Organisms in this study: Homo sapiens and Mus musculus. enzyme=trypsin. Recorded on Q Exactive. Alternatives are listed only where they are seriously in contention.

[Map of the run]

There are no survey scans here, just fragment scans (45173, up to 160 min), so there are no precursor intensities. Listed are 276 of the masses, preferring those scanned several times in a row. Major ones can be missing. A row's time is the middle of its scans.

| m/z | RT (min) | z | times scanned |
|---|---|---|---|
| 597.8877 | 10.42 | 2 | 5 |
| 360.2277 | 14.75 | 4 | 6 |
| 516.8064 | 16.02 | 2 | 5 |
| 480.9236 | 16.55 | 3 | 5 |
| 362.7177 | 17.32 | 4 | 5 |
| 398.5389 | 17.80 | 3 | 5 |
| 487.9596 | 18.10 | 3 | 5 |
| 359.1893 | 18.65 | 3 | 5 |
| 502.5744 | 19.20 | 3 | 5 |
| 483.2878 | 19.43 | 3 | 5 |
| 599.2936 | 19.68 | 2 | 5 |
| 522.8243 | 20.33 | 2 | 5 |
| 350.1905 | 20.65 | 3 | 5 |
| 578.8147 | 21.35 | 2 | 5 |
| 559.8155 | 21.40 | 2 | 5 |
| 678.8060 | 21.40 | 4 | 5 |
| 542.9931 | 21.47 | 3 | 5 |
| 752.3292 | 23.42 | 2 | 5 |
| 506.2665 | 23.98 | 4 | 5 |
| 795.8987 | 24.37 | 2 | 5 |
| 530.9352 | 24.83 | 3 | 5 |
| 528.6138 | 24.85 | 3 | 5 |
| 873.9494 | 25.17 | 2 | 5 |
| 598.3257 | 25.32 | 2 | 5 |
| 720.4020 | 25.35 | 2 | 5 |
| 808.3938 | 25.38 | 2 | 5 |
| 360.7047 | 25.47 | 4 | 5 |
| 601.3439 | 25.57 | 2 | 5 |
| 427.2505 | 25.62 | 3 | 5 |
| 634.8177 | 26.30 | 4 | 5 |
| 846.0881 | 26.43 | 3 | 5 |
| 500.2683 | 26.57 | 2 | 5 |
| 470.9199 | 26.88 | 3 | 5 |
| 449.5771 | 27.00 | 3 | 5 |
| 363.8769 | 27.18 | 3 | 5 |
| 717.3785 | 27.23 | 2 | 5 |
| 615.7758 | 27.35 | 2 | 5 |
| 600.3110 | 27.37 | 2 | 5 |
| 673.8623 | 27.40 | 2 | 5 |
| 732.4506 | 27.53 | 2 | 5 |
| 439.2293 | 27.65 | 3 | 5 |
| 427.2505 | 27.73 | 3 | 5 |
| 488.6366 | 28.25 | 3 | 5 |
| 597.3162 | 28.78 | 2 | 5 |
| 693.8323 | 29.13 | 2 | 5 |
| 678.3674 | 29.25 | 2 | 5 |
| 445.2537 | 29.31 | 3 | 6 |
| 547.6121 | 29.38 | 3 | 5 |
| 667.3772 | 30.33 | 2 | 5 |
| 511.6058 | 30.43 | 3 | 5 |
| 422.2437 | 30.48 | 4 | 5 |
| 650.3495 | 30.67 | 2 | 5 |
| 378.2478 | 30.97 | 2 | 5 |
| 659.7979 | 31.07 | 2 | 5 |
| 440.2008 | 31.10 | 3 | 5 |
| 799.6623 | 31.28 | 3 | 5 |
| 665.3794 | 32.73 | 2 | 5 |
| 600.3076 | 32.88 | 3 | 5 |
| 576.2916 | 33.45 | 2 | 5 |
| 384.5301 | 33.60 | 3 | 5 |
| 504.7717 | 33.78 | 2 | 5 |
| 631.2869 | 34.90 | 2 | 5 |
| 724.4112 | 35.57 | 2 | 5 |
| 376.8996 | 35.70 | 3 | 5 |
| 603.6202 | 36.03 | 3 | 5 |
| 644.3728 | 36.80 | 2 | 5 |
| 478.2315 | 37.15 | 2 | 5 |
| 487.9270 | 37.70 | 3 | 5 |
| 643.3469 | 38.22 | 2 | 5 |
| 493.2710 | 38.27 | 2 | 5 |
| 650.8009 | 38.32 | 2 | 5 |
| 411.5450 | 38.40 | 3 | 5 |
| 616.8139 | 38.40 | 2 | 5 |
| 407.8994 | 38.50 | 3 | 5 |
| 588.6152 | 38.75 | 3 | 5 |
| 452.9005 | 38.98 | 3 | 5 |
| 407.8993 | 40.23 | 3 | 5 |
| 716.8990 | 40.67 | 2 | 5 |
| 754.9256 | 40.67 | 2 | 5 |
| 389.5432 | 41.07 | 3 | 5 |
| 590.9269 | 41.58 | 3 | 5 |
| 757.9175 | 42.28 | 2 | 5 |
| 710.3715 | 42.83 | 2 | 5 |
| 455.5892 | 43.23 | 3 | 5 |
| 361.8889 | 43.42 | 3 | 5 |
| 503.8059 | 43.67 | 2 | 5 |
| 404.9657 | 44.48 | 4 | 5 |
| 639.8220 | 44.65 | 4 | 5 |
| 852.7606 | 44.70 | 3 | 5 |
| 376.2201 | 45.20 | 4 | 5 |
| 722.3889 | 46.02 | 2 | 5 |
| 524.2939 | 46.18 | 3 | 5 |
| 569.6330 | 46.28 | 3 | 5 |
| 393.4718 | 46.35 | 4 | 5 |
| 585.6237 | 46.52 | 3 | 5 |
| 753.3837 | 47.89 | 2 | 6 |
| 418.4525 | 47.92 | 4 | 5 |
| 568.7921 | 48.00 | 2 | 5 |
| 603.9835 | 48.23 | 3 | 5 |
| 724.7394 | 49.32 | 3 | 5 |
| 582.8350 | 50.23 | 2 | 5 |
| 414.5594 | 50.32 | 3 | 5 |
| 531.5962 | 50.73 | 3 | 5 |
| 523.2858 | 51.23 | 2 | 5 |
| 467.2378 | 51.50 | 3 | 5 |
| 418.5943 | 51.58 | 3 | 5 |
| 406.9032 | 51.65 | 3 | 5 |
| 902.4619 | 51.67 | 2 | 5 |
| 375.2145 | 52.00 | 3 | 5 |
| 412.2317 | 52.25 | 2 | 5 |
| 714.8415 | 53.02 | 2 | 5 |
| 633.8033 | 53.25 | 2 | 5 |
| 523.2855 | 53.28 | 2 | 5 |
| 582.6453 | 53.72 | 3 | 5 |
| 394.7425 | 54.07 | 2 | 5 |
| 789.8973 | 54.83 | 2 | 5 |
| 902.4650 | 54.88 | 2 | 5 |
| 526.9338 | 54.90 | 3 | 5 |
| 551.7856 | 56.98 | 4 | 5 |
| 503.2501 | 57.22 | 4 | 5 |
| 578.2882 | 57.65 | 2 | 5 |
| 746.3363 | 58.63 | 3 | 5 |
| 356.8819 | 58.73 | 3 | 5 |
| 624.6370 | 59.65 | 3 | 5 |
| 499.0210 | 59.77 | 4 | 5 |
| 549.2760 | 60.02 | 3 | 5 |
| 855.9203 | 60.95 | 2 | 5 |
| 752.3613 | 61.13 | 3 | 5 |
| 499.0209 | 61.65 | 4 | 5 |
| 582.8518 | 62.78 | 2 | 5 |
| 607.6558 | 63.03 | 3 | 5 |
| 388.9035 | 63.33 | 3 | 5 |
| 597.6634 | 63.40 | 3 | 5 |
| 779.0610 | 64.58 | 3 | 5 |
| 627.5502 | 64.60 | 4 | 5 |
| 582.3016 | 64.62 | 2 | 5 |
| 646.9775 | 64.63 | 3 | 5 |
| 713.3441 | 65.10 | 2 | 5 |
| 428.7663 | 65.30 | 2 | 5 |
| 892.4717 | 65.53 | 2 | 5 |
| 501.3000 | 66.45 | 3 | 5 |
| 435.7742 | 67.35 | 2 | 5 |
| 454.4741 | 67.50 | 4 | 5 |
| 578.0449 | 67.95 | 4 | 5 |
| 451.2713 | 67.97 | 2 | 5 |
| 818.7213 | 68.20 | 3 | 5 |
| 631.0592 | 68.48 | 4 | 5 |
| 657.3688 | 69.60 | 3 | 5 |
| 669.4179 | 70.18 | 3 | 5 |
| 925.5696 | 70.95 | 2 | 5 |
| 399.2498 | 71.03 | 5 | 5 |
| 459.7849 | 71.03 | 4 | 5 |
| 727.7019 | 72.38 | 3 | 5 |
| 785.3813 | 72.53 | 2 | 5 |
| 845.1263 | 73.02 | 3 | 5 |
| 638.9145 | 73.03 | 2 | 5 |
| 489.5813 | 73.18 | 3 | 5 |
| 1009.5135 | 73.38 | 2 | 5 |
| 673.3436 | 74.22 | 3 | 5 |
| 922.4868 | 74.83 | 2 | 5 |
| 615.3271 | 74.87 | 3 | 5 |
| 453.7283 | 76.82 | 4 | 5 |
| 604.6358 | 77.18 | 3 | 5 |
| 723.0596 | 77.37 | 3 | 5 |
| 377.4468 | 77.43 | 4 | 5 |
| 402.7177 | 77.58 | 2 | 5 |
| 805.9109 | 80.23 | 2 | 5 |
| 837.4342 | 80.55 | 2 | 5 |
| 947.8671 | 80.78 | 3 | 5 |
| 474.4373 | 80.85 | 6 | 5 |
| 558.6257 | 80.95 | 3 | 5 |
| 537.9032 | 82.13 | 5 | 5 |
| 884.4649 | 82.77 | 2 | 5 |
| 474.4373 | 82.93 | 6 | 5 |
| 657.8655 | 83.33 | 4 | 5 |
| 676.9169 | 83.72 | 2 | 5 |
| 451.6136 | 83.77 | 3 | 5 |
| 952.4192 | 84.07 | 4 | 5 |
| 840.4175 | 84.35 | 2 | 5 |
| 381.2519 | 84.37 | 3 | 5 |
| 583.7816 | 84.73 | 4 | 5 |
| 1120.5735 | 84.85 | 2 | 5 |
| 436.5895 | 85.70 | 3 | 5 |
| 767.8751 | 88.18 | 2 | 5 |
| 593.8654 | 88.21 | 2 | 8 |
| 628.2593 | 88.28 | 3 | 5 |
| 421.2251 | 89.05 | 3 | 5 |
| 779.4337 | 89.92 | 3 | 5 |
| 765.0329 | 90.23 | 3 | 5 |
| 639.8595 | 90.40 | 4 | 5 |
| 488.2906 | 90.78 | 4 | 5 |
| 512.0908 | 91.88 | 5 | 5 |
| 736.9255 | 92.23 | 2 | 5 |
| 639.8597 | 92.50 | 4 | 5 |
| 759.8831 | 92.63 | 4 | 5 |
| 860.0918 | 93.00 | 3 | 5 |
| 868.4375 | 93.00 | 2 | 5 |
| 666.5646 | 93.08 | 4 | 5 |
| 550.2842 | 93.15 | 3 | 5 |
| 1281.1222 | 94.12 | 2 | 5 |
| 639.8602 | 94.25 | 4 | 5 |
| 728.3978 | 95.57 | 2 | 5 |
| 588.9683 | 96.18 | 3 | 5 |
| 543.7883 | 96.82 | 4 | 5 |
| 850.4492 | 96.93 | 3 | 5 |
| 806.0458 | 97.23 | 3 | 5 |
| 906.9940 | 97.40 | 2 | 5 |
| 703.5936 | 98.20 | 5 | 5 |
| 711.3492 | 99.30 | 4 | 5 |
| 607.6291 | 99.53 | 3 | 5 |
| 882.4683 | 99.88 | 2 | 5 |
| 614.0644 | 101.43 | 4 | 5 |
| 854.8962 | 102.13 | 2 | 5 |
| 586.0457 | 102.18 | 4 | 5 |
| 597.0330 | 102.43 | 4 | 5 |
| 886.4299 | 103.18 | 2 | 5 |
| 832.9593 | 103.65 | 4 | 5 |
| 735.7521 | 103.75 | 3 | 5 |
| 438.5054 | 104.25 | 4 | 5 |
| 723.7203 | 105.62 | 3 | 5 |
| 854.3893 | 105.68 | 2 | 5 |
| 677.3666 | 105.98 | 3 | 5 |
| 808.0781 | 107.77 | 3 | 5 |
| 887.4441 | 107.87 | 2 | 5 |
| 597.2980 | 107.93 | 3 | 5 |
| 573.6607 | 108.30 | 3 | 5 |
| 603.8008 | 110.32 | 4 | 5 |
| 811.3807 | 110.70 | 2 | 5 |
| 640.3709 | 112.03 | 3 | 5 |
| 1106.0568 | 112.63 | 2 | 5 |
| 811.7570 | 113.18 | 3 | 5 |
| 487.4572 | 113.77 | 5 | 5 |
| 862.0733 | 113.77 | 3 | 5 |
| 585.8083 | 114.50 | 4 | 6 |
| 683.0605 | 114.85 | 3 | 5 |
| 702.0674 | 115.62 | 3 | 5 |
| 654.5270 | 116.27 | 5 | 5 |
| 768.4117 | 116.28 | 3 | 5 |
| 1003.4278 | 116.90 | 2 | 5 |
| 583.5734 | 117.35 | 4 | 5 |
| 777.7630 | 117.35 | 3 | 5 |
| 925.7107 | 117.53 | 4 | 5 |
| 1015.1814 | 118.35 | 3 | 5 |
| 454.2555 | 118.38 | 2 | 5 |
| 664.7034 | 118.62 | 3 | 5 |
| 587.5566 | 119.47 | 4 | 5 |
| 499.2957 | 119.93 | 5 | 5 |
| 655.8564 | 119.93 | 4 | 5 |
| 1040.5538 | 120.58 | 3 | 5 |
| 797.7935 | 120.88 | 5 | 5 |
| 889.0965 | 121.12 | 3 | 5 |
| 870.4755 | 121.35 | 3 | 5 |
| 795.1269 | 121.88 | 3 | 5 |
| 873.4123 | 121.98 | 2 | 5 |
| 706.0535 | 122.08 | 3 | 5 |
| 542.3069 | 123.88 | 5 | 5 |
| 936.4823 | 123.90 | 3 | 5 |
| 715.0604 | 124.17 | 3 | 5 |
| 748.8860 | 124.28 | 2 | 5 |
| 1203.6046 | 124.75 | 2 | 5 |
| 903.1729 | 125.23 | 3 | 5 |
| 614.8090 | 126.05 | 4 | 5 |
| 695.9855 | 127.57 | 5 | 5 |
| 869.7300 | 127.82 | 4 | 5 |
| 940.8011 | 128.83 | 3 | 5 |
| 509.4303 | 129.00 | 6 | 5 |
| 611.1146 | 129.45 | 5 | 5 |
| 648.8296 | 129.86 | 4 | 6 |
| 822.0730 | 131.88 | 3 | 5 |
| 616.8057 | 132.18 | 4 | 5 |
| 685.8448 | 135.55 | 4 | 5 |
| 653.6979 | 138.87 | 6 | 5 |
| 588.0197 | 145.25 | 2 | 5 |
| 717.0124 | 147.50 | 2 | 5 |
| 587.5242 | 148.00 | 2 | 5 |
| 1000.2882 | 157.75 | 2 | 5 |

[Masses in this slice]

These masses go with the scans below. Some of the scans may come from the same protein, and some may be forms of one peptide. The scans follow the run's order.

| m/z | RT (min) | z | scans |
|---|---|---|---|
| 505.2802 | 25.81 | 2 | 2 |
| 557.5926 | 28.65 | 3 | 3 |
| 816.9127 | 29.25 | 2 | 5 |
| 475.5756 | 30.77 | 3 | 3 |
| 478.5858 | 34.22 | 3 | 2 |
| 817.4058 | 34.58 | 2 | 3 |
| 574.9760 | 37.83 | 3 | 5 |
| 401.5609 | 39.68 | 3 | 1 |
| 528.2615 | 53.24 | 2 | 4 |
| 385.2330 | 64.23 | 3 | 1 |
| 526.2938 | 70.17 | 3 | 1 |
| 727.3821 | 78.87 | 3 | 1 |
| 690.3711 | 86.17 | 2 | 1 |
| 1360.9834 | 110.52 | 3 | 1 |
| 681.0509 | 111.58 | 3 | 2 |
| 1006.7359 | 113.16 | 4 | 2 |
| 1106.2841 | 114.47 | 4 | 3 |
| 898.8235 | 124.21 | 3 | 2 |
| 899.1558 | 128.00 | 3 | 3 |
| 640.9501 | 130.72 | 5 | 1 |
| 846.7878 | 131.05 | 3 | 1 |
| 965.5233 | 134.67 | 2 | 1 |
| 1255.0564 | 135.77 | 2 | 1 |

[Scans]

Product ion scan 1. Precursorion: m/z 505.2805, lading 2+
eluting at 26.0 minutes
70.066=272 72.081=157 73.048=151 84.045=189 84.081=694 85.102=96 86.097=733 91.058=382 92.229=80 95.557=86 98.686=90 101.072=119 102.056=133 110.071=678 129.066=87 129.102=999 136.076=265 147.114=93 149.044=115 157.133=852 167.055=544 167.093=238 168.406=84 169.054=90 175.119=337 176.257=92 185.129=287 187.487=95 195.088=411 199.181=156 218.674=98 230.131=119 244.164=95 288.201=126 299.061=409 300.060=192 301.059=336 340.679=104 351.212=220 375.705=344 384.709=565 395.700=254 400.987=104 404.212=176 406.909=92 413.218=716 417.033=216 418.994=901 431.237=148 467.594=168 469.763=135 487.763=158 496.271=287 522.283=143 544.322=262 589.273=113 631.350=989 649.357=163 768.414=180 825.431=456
Top candidate: ALGHSIQQR (prob. 0.99)
Ions assigned:
175.119,y1
431.237,y3
544.322,y4
631.350,y5
768.414,y6
384.709,y6++
825.431,y7
413.218,y7++
469.763,y8++
185.129,b2
375.705,y6-H2O++
404.212,y7-H2O++
157.133,a2
496.271,precursor-H2O++
167.093,internal GH-CO
195.088,internal GH
84.045,Q-NH3 immonium
86.097,L/I immonium
101.072,Q immonium
110.071,H immonium

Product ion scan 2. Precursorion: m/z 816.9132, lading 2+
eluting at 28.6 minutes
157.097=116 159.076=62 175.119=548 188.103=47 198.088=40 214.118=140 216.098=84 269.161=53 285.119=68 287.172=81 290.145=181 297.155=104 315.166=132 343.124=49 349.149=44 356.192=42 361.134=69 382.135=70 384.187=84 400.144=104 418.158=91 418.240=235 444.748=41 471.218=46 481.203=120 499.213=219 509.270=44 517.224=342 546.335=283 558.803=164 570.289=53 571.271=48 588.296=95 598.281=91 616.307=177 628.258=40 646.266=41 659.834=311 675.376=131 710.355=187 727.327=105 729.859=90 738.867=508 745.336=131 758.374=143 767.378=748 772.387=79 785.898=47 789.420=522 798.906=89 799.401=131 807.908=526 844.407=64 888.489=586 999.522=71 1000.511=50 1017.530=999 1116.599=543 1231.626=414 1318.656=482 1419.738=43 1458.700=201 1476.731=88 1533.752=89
Top candidate: VGGTSDVEVNEKKDR (prob. 0.99)
Ions assigned:
175.119,y1
290.145,y2
418.240,y3
546.335,y4
675.376,y5
789.420,y6
888.489,y7
444.748,y7++
1017.530,y8
509.270,y8++
1116.599,y9
558.803,y9++
1231.626,y10
1318.656,y11
659.834,y11++
710.355,y12++
1476.731,y13
738.867,y13++
1533.752,y14
767.378,y14++
157.097,b2
214.118,b3
315.166,b4
517.224,b6
745.336,b8
844.407,b9
1458.700,b14
729.859,b14++
772.387,y6-NH3
999.522,y8-H2O
1000.511,y8-NH3
758.374,y14-H2O++
297.155,b4-H2O
384.187,b5-H2O
499.213,b6-H2O
598.281,b7-H2O
727.327,b8-H2O
287.172,a4
807.908,precursor-H2O++
159.076,internal GT
198.088,internal GGT-H2O
216.098,internal GGT
361.134,internal GTSD

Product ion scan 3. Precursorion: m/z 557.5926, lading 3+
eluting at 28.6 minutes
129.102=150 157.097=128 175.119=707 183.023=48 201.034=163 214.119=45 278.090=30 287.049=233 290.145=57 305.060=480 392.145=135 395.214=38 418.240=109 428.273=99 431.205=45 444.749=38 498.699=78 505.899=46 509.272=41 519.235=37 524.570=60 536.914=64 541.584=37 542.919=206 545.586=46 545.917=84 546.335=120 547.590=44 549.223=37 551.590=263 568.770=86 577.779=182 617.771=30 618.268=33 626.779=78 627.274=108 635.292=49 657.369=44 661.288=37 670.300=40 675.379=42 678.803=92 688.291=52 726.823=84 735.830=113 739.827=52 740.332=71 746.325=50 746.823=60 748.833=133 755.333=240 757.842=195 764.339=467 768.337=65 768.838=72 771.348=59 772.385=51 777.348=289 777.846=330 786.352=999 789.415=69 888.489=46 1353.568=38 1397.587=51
Against scan 2, this peptide measures about 37.94 Da heavier. The peaks in common include that scan's y1, y2, y3, y4, y5, y6, y7 and y7++. Moved by the same mass, divided by the ion's charge: scan 2's b14++ to 748.833, y9++ to 577.779, y11++ to 678.803, y13++ to 757.842, y14++ to 786.352.
Top candidate: VGGTSDVEVNEKKDR with a calcium ion in place of two protons (+37.947 Da) (unlocalised) (prob. 0.90)
Ions assigned:
175.119,y1
290.145,y2
418.240,y3
546.335,y4
675.379,y5
789.415,y6
395.214,y6++
888.489,y7
444.749,y7++
577.779,y9++
635.292,y10++
678.803,y11++
757.842,y13++
786.352,y14++
524.570,y14+++
157.097,b2
214.119,b3
627.274,b12++
748.833,b14++
657.369,y5-H2O
519.235,y8-H2O++
568.770,y9-H2O++
626.779,y10-NH3++
670.300,y11-NH3++
777.348,y14-H2O++
777.846,y14-NH3++
618.268,b12-H2O++
739.827,b14-H2O++
129.102,a2
551.590,precursor-H2O+++
740.332,b14-H2O++ isotope

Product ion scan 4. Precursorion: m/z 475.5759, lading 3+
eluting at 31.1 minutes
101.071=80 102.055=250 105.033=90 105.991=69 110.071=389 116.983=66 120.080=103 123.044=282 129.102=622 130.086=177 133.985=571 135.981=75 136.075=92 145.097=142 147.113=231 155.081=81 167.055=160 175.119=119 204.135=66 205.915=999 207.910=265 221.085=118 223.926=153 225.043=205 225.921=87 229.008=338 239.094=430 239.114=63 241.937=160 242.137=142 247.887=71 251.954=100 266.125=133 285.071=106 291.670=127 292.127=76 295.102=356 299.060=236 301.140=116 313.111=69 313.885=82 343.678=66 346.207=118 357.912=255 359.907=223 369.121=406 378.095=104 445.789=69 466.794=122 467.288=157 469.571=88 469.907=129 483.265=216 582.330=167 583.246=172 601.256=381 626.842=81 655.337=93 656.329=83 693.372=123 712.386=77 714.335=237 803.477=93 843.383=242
Top candidate: EAREDLEVHQAK (prob. 0.99)
Ions assigned:
147.113,y1
346.207,y3
483.265,y4
242.137,y4++
582.330,y5
291.670,y5++
601.256,b5
714.335,b6
843.383,b7
129.102,y1-H2O
130.086,y1-NH3
693.372,y6-H2O
583.246,b5-H2O
292.127,b5-H2O++
102.055,a1
469.571,precursor-H2O+++
469.907,precursor-NH3+++
101.071,Q immonium
110.071,H immonium

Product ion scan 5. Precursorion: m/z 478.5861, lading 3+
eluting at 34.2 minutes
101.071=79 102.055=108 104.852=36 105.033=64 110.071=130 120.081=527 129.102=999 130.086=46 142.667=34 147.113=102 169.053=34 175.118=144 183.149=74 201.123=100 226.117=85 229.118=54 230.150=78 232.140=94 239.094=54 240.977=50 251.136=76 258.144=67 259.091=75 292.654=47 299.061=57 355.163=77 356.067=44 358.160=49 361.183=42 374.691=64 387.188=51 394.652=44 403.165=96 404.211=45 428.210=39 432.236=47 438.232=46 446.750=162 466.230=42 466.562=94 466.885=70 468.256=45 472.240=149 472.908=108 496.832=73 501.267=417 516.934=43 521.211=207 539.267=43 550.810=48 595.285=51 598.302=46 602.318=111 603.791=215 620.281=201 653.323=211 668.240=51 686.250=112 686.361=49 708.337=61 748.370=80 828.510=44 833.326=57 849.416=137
Top candidate: KVEEVTKVC(cam)EGR (prob. 0.99)
Ions assigned:
175.118,y1
232.140,y2
361.183,y3
521.211,y4
620.281,y5
748.370,y6
374.691,y6++
849.416,y7
539.267,y9++
603.791,y10++
653.323,y11++
686.361,b6
466.230,y8-NH3++
595.285,y10-NH3++
472.908,precursor-NH3+++
358.160,internal VEE
102.055,E immonium

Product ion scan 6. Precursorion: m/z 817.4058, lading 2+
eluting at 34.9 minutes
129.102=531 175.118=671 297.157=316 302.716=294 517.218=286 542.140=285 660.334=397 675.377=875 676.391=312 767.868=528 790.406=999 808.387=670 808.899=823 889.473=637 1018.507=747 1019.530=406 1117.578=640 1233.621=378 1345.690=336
Against scan 2, this peptide measures about 0.99 Da heavier. Recurring here: scan 2's b6, y1 and y5. Moved by the same mass, divided by the ion's charge: scan 2's y6 to 790.406, y7 to 889.473, y8 to 1018.507, y9 to 1117.578, y11++ to 660.334.
Top candidate: VGGTSDVEVN(deam)EKKDR (prob. 0.98)
Ions assigned:
175.118,y1
675.377,y5
790.406,y6
889.473,y7
1018.507,y8
1117.578,y9
660.334,y11++
767.868,y14++
517.218,b6
297.157,b4-H2O
129.102,a2
808.387,precursor-H2O++
808.899,precursor-NH3++

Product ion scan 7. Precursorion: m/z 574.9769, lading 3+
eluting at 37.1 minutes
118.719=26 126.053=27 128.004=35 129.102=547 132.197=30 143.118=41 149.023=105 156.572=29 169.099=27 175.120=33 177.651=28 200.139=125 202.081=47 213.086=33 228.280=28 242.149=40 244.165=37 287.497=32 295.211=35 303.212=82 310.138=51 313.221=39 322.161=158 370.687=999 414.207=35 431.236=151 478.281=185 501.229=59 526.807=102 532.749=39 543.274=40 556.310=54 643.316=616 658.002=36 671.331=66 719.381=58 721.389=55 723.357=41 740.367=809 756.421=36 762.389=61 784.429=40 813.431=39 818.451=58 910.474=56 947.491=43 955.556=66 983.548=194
Top candidate: AKIQDKEGIPPDQQR (prob. 0.99)
Ions assigned:
175.120,y1
431.236,y3
643.316,y5
322.161,y5++
740.367,y6
370.687,y6++
910.474,y8
762.389,y13++
200.139,b2
313.221,b3
556.310,b5
983.548,b9
414.207,y3-NH3
295.211,b3-H2O
955.556,a9
213.086,internal PD
242.149,internal IQ
310.138,internal PPD
501.229,internal QDKE

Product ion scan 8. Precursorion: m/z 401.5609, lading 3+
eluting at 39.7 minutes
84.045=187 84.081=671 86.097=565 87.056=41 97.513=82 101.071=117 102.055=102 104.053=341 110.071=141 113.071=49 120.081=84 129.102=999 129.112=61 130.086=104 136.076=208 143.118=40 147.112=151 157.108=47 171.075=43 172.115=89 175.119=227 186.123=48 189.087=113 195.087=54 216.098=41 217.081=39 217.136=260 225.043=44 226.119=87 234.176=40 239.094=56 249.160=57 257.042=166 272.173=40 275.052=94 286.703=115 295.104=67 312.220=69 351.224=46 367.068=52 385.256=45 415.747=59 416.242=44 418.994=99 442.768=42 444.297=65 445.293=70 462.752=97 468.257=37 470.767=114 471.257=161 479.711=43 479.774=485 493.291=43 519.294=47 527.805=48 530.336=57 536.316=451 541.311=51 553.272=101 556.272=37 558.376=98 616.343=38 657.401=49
Top candidate: MLQEEKRLR (prob. 0.99)
Ions assigned:
175.119,y1
286.703,y4++
351.224,y5++
415.747,y6++
479.774,y7++
536.316,y8++
157.108,y1-H2O
470.767,y7-H2O++
471.257,y7-NH3++
527.805,y8-NH3++
217.136,a2
84.045,E-H2O immonium
84.081,K-NH3 immonium
86.097,L/I immonium
101.071,Q immonium
102.055,E immonium
104.053,M immonium
129.112,R immonium

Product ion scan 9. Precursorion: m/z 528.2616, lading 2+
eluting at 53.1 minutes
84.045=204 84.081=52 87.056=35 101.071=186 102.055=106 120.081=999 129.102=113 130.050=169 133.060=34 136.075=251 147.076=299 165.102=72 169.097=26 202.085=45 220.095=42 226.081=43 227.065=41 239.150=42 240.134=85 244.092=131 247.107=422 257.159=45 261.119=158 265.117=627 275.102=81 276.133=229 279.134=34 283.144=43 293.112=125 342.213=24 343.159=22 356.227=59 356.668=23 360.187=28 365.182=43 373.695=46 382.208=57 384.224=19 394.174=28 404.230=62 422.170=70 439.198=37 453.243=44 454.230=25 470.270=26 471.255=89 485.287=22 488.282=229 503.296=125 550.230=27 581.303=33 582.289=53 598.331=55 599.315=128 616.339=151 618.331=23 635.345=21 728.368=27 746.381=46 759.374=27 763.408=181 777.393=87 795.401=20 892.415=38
Top candidate: EYFQKVNQ (prob. 0.99)
Ions assigned:
147.076,y1
261.119,y2
360.187,y3
488.282,y4
616.339,y5
763.408,y6
382.208,y6++
293.112,b2
795.401,b6
130.050,y1-NH3
244.092,y2-NH3
343.159,y3-NH3
470.270,y4-H2O
471.255,y4-NH3
599.315,y5-NH3
746.381,y6-NH3
373.695,y6-NH3++
275.102,b2-H2O
422.170,b3-H2O
550.230,b4-H2O
777.393,b6-H2O
892.415,b7-NH3
102.055,a1
265.117,a2
257.159,internal QK
276.133,internal FQ
342.213,internal KVN
356.227,internal QKV
404.230,internal FQK
439.198,internal YFQ
503.296,internal FQKV
84.045,E-H2O immonium
84.081,K-NH3 immonium
87.056,N immonium
101.071,Q immonium
120.081,F immonium
136.075,Y immonium

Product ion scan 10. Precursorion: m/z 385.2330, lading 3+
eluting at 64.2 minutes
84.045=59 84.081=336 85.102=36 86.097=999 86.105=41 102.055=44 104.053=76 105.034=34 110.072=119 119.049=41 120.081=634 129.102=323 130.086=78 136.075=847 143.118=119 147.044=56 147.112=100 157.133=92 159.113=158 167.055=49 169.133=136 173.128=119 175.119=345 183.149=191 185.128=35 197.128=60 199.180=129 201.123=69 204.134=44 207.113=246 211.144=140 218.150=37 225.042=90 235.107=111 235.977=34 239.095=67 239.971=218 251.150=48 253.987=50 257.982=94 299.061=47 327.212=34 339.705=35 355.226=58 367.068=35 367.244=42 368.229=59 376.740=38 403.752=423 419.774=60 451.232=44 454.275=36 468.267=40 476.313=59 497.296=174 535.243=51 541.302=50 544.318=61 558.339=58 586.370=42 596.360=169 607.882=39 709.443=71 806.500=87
Top candidate: YALPLVGHRK (prob. 0.99)
Ions assigned:
147.112,y1
497.296,y4
596.360,y5
709.443,y6
355.226,y6++
806.500,y7
403.752,y7++
235.107,b2
129.102,y1-H2O
130.086,y1-NH3
207.113,a2
157.133,internal AL-CO
183.149,internal LP-CO
185.128,internal AL
211.144,internal LP
84.081,K-NH3 immonium
86.097,L/I immonium
110.072,H immonium
136.075,Y immonium

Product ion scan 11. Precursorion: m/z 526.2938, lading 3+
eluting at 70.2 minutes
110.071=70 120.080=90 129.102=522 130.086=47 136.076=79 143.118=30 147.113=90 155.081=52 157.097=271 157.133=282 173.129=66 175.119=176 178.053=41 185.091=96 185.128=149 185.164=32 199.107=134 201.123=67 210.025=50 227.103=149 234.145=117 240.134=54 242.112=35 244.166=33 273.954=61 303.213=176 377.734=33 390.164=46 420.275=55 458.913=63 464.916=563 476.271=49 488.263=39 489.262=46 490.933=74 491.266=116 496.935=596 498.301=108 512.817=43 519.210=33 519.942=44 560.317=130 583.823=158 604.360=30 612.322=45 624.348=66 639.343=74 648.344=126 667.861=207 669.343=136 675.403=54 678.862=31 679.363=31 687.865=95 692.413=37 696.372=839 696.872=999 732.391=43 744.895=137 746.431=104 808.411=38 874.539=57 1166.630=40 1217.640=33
Top candidate: LAPEYEKAAKELSK (prob. 0.90)
Ions assigned:
147.113,y1
234.145,y2
476.271,y4
604.360,y5
675.403,y6
874.539,y8
1166.630,y10
583.823,y10++
648.344,y11++
696.872,y12++
464.916,y12+++
732.391,y13++
185.128,b2
129.102,y1-H2O
130.086,y1-NH3
639.343,y11-H2O++
687.865,y12-H2O++
157.133,a2
390.164,internal PEY
519.210,internal PEYE
136.076,Y immonium

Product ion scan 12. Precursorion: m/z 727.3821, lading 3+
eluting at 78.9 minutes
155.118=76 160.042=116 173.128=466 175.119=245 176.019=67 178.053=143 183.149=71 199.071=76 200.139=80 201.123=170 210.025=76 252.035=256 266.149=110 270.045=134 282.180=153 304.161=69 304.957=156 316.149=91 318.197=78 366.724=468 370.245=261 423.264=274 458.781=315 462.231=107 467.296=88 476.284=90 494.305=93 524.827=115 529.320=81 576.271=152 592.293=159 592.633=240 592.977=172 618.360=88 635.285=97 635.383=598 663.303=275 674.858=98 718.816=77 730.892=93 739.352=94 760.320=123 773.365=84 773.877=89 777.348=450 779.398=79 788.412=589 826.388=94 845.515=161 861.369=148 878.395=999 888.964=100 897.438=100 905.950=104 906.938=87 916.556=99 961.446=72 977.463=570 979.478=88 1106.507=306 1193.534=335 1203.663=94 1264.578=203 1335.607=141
Top candidate: GLKAPPAPLAASEVTNSNSAER (prob. 0.99)
Ions assigned:
175.119,y1
304.161,y2
462.231,y4
576.271,y5
663.303,y6
777.348,y7
878.395,y8
977.463,y9
1106.507,y10
1193.534,y11
1264.578,y12
1335.607,y13
773.365,y15++
905.950,y18++
370.245,b4
467.296,b5
635.383,b7
318.197,b7++
366.724,b8++
845.515,b9
423.264,b9++
916.556,b10
458.781,b10++
494.305,b11++
1203.663,b13
760.320,y7-NH3
861.369,y8-NH3
897.438,y18-NH3++
282.180,b3-NH3
618.360,b7-NH3
173.128,internal VT-CO
200.139,internal KA
201.123,internal VT
266.149,internal APP
316.149,internal SEV
476.284,internal PPAPL

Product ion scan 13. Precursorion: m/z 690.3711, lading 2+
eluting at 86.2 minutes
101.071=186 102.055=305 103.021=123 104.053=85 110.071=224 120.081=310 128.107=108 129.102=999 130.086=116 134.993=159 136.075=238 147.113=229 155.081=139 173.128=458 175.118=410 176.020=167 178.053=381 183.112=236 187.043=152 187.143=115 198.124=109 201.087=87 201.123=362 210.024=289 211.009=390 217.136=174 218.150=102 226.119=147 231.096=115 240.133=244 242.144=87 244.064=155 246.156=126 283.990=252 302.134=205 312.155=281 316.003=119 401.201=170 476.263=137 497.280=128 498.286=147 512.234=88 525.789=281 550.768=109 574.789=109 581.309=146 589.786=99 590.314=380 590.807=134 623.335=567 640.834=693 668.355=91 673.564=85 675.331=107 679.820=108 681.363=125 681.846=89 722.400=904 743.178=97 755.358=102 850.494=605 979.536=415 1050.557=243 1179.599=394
Top candidate: VTEAEKVFMVAR (prob. 0.99)
Ions assigned:
175.118,y1
246.156,y2
476.263,y4
623.335,y5
722.400,y6
850.494,y7
979.536,y8
525.789,y9++
590.314,y10++
640.834,y11++
201.123,b2
401.201,b4
581.309,y10-H2O++
183.112,b2-H2O
312.155,b3-H2O
512.234,b5-H2O
173.128,a2
681.363,precursor-H2O++
201.087,internal EA
231.096,internal TE
302.134,internal TEA
102.055,E immonium
104.053,M immonium
120.081,F immonium

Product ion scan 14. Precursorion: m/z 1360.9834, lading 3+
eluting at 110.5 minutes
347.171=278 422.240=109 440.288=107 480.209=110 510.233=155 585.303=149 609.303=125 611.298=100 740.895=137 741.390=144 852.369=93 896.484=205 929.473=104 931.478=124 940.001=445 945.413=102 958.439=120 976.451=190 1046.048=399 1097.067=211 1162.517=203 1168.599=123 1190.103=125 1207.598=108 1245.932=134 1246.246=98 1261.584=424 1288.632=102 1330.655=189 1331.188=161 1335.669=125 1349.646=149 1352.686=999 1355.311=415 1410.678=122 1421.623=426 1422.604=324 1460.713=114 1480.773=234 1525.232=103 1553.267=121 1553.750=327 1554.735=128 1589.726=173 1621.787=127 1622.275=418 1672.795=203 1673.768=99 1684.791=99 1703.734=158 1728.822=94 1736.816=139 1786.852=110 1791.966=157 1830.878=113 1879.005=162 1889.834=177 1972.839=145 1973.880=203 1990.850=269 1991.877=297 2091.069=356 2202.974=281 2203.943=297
Top candidate: AFQYVETHGEVC(cam)PANWTPDSPTIKPSPAASKEYFQK (prob. 0.99)
Ions assigned:
422.240,y3
585.303,y4
929.473,y7
1168.599,y10
1352.686,y12
1480.773,y13
740.895,y13++
1791.966,y16
896.484,y16++
1879.005,y17
940.001,y17++
2091.069,y19
1046.048,y19++
1330.655,y24++
1410.678,y25++
1553.267,y28++
1621.787,y29++
1736.816,y31++
347.171,b3
510.233,b4
609.303,b5
976.451,b8
1162.517,b10
1261.584,b11
1421.623,b12
1589.726,b14
1703.734,b15
852.369,b15++
1889.834,b16
945.413,b16++
1990.850,b17
2202.974,b19
1335.669,y12-NH3
931.478,y17-NH3++
958.439,b8-H2O
480.209,b8-NH3++
1972.839,b17-H2O
1973.880,b17-NH3
1355.311,precursor-NH3+++
440.288,internal PTIK
741.390,y13++ isotope
1622.275,y29++ isotope

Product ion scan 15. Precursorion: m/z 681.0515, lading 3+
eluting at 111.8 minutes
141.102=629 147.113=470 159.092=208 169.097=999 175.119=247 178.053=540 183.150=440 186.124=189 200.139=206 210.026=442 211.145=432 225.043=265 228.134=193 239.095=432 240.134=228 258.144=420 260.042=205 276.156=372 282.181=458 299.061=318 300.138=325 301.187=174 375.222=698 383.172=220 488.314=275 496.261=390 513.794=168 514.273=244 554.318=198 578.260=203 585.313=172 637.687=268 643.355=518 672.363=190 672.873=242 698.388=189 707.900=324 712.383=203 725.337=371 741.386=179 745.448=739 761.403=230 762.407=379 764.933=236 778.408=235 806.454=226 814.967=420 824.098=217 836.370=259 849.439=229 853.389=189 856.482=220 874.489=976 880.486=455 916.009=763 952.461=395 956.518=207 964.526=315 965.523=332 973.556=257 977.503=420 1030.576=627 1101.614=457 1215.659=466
Top candidate: IPAMTIAKNAGVEGSLIVEK (prob. 0.99)
Ions assigned:
147.113,y1
276.156,y2
375.222,y3
488.314,y4
745.448,y7
874.489,y8
973.556,y9
1030.576,y10
1101.614,y11
1215.659,y12
707.900,y14++
814.967,y16++
880.486,y17++
916.009,y18++
964.526,y19++
643.355,y19+++
211.145,b2
282.181,b3
514.273,b5
698.388,b7
258.144,y2-H2O
856.482,y8-H2O
806.454,y16-NH3++
496.261,b5-H2O
183.150,a2
141.102,internal PA-CO
169.097,internal PA
200.139,internal AK
228.134,internal AGV
300.138,internal PAM
Probable second peptide in the scan: KVTQSAYAQIVQFGMNEK, 3+, precursor 681.35. Ions: y5 578.260, b7 778.408, y7 853.389, y8 952.461, b9 977.503

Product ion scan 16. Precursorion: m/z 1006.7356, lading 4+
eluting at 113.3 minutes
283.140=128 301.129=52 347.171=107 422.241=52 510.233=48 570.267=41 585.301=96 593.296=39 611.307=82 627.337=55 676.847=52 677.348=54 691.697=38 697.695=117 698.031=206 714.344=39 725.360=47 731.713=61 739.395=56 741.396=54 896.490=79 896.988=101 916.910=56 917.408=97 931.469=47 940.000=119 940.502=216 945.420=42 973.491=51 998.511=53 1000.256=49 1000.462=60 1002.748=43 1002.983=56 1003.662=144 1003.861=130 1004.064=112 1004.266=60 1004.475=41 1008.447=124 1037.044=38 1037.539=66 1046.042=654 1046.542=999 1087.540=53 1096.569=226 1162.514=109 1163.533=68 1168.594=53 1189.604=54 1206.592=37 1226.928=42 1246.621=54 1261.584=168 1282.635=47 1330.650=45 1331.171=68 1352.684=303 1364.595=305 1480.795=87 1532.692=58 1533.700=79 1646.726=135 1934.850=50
Relative to scan 14, this peptide measures about 57.02 Da lighter. Shared peaks include scan 14's y3, y4, y10, y12, y13, y16++, y17++ and y19++. Shifted by that mass, divided by the ion's charge: scan 14's b12 to 1364.595, b14 to 1532.692, b15 to 1646.726, b16++ to 916.910.
Top candidate: AFQYVETHGEVCPANWTPDSPTIKPSPAASKEYFQK (prob. 0.90)
Ions assigned:
422.241,y3
585.301,y4
714.344,y5
1168.594,y10
1352.684,y12
676.847,y12++
1480.795,y13
896.490,y16++
940.000,y17++
1046.042,y19++
697.695,y19+++
1096.569,y20++
1189.604,y21++
1246.621,y22++
347.171,b3
510.233,b4
1162.514,b10
1261.584,b11
1364.595,b12
1532.692,b14
1646.726,b15
916.910,b16++
1037.044,y19-H2O++
1037.539,y19-NH3++
283.140,internal PAN
301.129,internal NW
570.267,internal PANWT
611.307,internal PDSPTI
677.348,y12++ isotope
698.031,y19+++ isotope
896.988,y16++ isotope
917.408,b16++ isotope
940.502,y17++ isotope
1046.542,y19++ isotope
1533.700,b14 isotope

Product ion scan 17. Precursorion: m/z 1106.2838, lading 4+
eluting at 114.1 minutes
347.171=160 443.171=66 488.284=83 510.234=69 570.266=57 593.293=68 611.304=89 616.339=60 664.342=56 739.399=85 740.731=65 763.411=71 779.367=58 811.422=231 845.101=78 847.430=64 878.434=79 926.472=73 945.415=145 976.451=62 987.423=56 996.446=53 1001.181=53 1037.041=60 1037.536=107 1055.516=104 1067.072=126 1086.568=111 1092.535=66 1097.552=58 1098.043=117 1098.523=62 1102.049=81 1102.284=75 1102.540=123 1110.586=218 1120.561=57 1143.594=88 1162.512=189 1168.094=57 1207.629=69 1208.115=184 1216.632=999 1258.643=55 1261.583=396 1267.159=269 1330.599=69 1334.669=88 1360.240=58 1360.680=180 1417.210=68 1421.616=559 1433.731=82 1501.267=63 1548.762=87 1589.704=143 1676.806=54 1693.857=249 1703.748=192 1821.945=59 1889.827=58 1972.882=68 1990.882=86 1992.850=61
Against scan 14, the neutral mass is about 341.18 Da heavier. Shared peaks include scan 14's b10, b11, b12, b14, b15, b16, b16++ and b17. Moved by the same mass, divided by the ion's charge: that scan's y3 to 763.411 (y6 here), y4 to 926.472 (y7 here), y12 to 1693.857 (y15 here), y13 to 1821.945 (y16 here), y16++ to 1067.072 (y19++ here).
Top candidate: AFQYVETHGEVC(cam)PANWTPDSPTIKPSPAASKEYFQKVNQ (prob. 0.99)
Ions assigned:
488.284,y4
616.339,y5
763.411,y6
926.472,y7
1055.516,y8
1693.857,y15
847.430,y15++
1821.945,y16
1067.072,y19++
1110.586,y20++
740.731,y20+++
1168.094,y21++
1216.632,y22++
811.422,y22+++
1267.159,y23++
845.101,y23+++
1417.210,y25++
1501.267,y27++
1001.181,y27+++
347.171,b3
510.234,b4
976.451,b8
1162.512,b10
1261.583,b11
1421.616,b12
1589.704,b14
1703.748,b15
1889.827,b16
945.415,b16++
1990.882,b17
1676.806,y15-NH3
1207.629,y22-H2O++
1208.115,y22-NH3++
1258.643,y23-NH3++
1972.882,b17-H2O
987.423,b17-NH3++
443.171,internal C(cam)PAN
570.266,internal PANWT
611.304,internal PDSPTI

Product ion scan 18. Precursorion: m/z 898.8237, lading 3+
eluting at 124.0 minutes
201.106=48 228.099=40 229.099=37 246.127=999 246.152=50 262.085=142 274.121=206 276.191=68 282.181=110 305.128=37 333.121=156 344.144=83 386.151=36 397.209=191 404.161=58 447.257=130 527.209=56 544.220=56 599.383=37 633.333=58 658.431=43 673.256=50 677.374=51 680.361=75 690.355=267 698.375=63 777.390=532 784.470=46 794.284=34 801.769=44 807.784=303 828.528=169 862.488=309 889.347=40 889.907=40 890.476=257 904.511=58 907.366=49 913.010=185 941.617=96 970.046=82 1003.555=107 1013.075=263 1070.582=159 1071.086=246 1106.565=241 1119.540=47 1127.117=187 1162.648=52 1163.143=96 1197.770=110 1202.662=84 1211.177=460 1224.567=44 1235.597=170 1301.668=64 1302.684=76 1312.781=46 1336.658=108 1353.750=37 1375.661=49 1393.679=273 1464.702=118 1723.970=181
Top candidate: C(cam)IPALDSLTPANEDQKIGIEIIKR (prob. 0.99)
Ions assigned:
658.431,y5
828.528,y7
941.617,y8
1197.770,y10
599.383,y10++
1312.781,y11
1723.970,y15
862.488,y15++
913.010,y16++
1013.075,y18++
1070.582,y19++
1127.117,y20++
1162.648,y21++
1211.177,y22++
807.784,y22+++
274.121,b2
904.511,y16-NH3++
1202.662,y22-NH3++
1235.597,b12-H2O
246.127,a2
282.181,internal IPA
397.209,internal PALD
527.209,internal PANED
1071.086,y19++ isotope
1163.143,y21++ isotope

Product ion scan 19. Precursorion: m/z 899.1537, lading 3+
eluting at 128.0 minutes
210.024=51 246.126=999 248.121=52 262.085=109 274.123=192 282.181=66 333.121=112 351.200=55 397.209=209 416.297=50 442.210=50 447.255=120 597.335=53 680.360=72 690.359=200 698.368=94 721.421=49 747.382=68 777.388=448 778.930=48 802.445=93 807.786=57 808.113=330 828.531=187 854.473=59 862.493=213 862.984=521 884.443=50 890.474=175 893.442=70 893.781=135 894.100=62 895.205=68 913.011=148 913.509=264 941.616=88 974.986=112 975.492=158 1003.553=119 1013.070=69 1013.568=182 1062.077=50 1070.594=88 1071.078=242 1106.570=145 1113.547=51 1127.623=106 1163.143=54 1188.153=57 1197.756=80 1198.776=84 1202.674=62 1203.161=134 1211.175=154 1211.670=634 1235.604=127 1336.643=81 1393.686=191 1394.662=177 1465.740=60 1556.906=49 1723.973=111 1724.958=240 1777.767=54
Compared with scan 18, this peptide measures about 0.99 Da heavier. Recurring here: that scan's b2, y7, y8 and y10. Moved by the same mass, divided by the ion's charge: that scan's y15 to 1724.958, y15++ to 862.984, y16++ to 913.509, y18++ to 1013.568, y19++ to 1071.078.
Top candidate: C(cam)IPALDSLTPAN(deam)EDQKIGIEIIKR (prob. 0.95)
Ions assigned:
416.297,y3
828.531,y7
941.616,y8
1197.756,y10
721.421,y12++
778.930,y13++
1724.958,y15
862.984,y15++
913.509,y16++
1013.568,y18++
1071.078,y19++
1127.623,y20++
1163.143,y21++
1211.670,y22++
808.113,y22+++
274.123,b2
442.210,b4
854.473,y15-NH3++
1062.077,y19-H2O++
1202.674,y22-H2O++
1203.161,y22-NH3++
246.126,a2
282.181,internal IPA
397.209,internal PALD

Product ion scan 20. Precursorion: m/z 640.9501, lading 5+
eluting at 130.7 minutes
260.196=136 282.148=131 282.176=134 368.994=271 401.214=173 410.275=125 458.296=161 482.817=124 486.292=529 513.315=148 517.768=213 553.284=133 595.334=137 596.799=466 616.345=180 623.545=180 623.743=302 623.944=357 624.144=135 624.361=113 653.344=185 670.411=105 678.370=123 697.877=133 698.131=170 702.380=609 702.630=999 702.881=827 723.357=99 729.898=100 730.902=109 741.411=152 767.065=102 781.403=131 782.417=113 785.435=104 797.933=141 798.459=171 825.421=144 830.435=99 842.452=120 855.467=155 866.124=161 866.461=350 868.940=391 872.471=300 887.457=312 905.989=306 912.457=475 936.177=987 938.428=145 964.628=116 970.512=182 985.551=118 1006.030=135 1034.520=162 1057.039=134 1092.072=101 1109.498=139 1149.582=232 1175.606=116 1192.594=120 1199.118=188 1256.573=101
Top candidate: SPPIPLAKVDATAETDLAKRFDVSGYPTLK (prob. 0.99)
Ions assigned:
260.196,y2
458.296,y4
741.411,y13++
855.467,y15++
905.989,y16++
970.512,y17++
1006.030,y18++
1092.072,y20++
1149.582,y21++
1199.118,y22++
842.452,y23+++
866.124,y24+++
936.177,y26+++
623.545,y29^5
282.148,b3
887.457,b18-NH3++
410.275,internal PLAK
623.743,y29^5 isotope
623.944,y29^5 2nd isotope
624.144,y29^5 3rd isotope
866.461,y24+++ isotope
Probable second peptide in the scan: VSSFEEKMISDAIPELK, 3+, precursor 641.66. Ions: y4 486.292, y6 670.411, y8 872.471, b8 938.428, y9 985.551

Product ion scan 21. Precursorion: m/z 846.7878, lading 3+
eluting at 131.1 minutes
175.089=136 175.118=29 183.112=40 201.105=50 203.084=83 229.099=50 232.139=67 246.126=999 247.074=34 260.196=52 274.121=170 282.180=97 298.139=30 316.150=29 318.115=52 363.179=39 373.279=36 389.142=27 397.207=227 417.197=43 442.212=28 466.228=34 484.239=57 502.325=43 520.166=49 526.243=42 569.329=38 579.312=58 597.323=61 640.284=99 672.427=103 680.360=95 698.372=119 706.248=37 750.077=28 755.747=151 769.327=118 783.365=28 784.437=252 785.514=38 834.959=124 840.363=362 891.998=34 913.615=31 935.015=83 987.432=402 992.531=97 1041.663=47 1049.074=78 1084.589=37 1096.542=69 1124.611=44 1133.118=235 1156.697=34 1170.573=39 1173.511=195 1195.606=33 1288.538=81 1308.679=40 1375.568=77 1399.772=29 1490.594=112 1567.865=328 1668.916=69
Compared with scan 18, this peptide measures about 156.11 Da lighter. Shared peaks include that scan's b2. Moved by the same mass: scan 18's y5 to 502.325 (y4 here), y7 to 672.427 (y6 here), y8 to 785.514 (y7 here), y10 to 1041.663 (y9 here), y11 to 1156.697 (y10 here).
Top candidate: C(cam)IPALDSLTPANEDQKIGIEIIK (prob. 0.99)
Ions assigned:
260.196,y2
373.279,y3
502.325,y4
672.427,y6
785.514,y7
913.615,y8
1041.663,y9
1156.697,y10
1399.772,y12
1567.865,y14
784.437,y14++
1668.916,y15
834.959,y15++
935.015,y17++
992.531,y18++
1049.074,y19++
1084.589,y20++
1133.118,y21++
755.747,y21+++
274.121,b2
442.212,b4
1124.611,y21-NH3++
246.126,a2
282.180,internal IPA
298.139,internal LDS-H2O
316.150,internal LDS
397.207,internal PALD
417.197,internal DSLT
484.239,internal PALDS
597.323,internal PALDSL
Probable second peptide in the scan: AMDSDWFAENYMGR, 2+, precursor 846.84. Ions: y1 175.118, b2 203.084, y2 232.139, y3 363.179, b5 520.166, y4 526.243, y5 640.284, b6 706.248, y6 769.327, y7 840.363, y8 987.432, y9 1173.511, y10 1288.538, y11 1375.568, y12 1490.594

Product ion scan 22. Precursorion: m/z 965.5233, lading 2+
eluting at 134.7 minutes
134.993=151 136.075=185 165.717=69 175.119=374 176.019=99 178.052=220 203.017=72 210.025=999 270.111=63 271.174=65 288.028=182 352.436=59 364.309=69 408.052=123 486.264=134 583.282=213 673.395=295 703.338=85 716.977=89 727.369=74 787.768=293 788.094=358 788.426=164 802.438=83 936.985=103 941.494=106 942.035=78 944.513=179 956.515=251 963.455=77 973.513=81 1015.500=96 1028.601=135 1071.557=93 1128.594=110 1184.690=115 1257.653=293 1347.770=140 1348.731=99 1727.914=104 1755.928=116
Top candidate: (pyro)-QISRDYGVLLEGSGLALR (prob. 0.90)
Ions assigned:
175.119,y1
673.395,y7
802.438,y8
1028.601,y10
1184.690,y12
1347.770,y13
583.282,b5
1015.500,b9
1128.594,b10
1257.653,b11
1755.928,b17
271.174,y2-NH3
1727.914,a17
956.515,precursor-H2O++
136.075,Y immonium

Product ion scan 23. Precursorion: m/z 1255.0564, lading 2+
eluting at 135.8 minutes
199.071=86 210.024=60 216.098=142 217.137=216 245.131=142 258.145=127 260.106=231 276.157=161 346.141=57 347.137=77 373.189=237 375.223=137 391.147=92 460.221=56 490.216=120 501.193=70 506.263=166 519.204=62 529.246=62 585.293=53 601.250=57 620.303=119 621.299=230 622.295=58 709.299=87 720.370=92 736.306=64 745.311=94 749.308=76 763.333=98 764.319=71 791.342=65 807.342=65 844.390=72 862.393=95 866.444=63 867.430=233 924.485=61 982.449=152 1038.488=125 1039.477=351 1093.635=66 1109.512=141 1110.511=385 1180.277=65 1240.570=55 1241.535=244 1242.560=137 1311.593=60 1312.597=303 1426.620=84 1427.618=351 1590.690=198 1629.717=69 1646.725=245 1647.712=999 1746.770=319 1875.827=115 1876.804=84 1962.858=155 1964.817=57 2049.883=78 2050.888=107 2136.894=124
Top candidate: IMQSSSEVGYDAMAGDFVN(deam)MVEK (prob. 0.98)
Ions assigned:
276.157,y2
375.223,y3
506.263,y4
621.299,y5
720.370,y6
867.430,y7
982.449,y8
1039.477,y9
1110.511,y10
1241.535,y11
1312.597,y12
1427.618,y13
1590.690,y14
1647.712,y15
1746.770,y16
1875.827,y17
1962.858,y18
2049.883,y19
2136.894,y20
245.131,b2
373.189,b3
460.221,b4
763.333,b7
862.393,b8
258.145,y2-H2O
1629.717,y15-H2O
529.246,b5-H2O
745.311,b7-H2O
844.390,b8-H2O
217.137,a2
216.098,internal QS
260.106,internal MQ
346.141,internal VN(deam)M
347.137,internal MQS
391.147,internal SSSE
2050.888,y19 isotope

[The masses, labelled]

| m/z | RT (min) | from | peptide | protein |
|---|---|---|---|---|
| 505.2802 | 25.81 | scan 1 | ALGHSIQQR | CCDC51 |
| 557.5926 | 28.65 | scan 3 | VGGTSDVEVNEKKDR with a calcium ion in place of two protons (+37.947 Da); the site is not settled | HSPD1 |
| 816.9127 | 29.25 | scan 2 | VGGTSDVEVNEKKDR | HSPD1 |
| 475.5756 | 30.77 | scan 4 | EAREDLEVHQAK | CCDC51 |
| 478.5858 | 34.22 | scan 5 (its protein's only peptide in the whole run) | KVEEVTKVC(cam)EGR | NUP62 (rests on one peptide) |
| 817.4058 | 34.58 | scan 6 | VGGTSDVEVN(deam)EKKDR | HSPD1 |
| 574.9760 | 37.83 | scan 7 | AKIQDKEGIPPDQQR | UBA52 (or a close relative) |
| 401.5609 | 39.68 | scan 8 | MLQEEKRLR | CCDC51 |
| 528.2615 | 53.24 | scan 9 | EYFQKVNQ | PRDX3 |
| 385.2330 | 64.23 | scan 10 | YALPLVGHRK | PDIA4 |
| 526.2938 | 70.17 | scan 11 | LAPEYEKAAKELSK | PDIA4 |
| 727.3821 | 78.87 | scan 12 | GLKAPPAPLAASEVTNSNSAER | LEMD3 |
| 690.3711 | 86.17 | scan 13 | VTEAEKVFMVAR | CCDC51 |
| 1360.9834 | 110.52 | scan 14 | AFQYVETHGEVC(cam)PANWTPDSPTIKPSPAASKEYFQK | PRDX3 |
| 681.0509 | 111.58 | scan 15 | IPAMTIAKNAGVEGSLIVEK | HSPD1 |
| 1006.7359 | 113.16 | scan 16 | AFQYVETHGEVCPANWTPDSPTIKPSPAASKEYFQK | PRDX3 |
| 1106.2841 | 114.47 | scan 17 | AFQYVETHGEVC(cam)PANWTPDSPTIKPSPAASKEYFQKVNQ | PRDX3 |
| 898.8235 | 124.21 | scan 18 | C(cam)IPALDSLTPANEDQKIGIEIIKR | HSPD1 |
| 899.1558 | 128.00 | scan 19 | C(cam)IPALDSLTPAN(deam)EDQKIGIEIIKR | HSPD1 |
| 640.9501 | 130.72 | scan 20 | SPPIPLAKVDATAETDLAKRFDVSGYPTLK | PDIA4 |
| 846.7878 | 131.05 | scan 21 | C(cam)IPALDSLTPANEDQKIGIEIIK | HSPD1 |
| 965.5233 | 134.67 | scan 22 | (pyro)-QISRDYGVLLEGSGLALR | PRDX3 |
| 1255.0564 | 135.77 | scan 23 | IMQSSSEVGYDAMAGDFVN(deam)MVEK | HSPD1 |

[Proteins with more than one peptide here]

- Scans 1, 4, 8 and 13: 4 peptides of Mitochondrial potassium channel (CCDC51, Q96ER9). These scans cover residues 66-74, 102-113, 118-129 and 157-165 of its 411 residues.
- Scans 2, 3, 6, 15, 18, 19, 21 and 23: 5 peptides of 60 kDa heat shock protein, mitochondrial (HSPD1, P10809). These scans cover residues 406-420, 447-470 and 474-516 of its 573 residues.
- Scans 9, 14, 16, 17 and 22: 4 peptides of Thioredoxin-dependent peroxide reductase, mitochondrial (PRDX3, P30048). These scans cover residues 167-184 and 218-256 of its 256 residues.
- Scans 10, 11 and 20: 3 peptides of Protein disulfide-isomerase A4 (PDIA4, P13667). These scans cover residues 212-225, 227-256 and 392-401 of its 645 residues.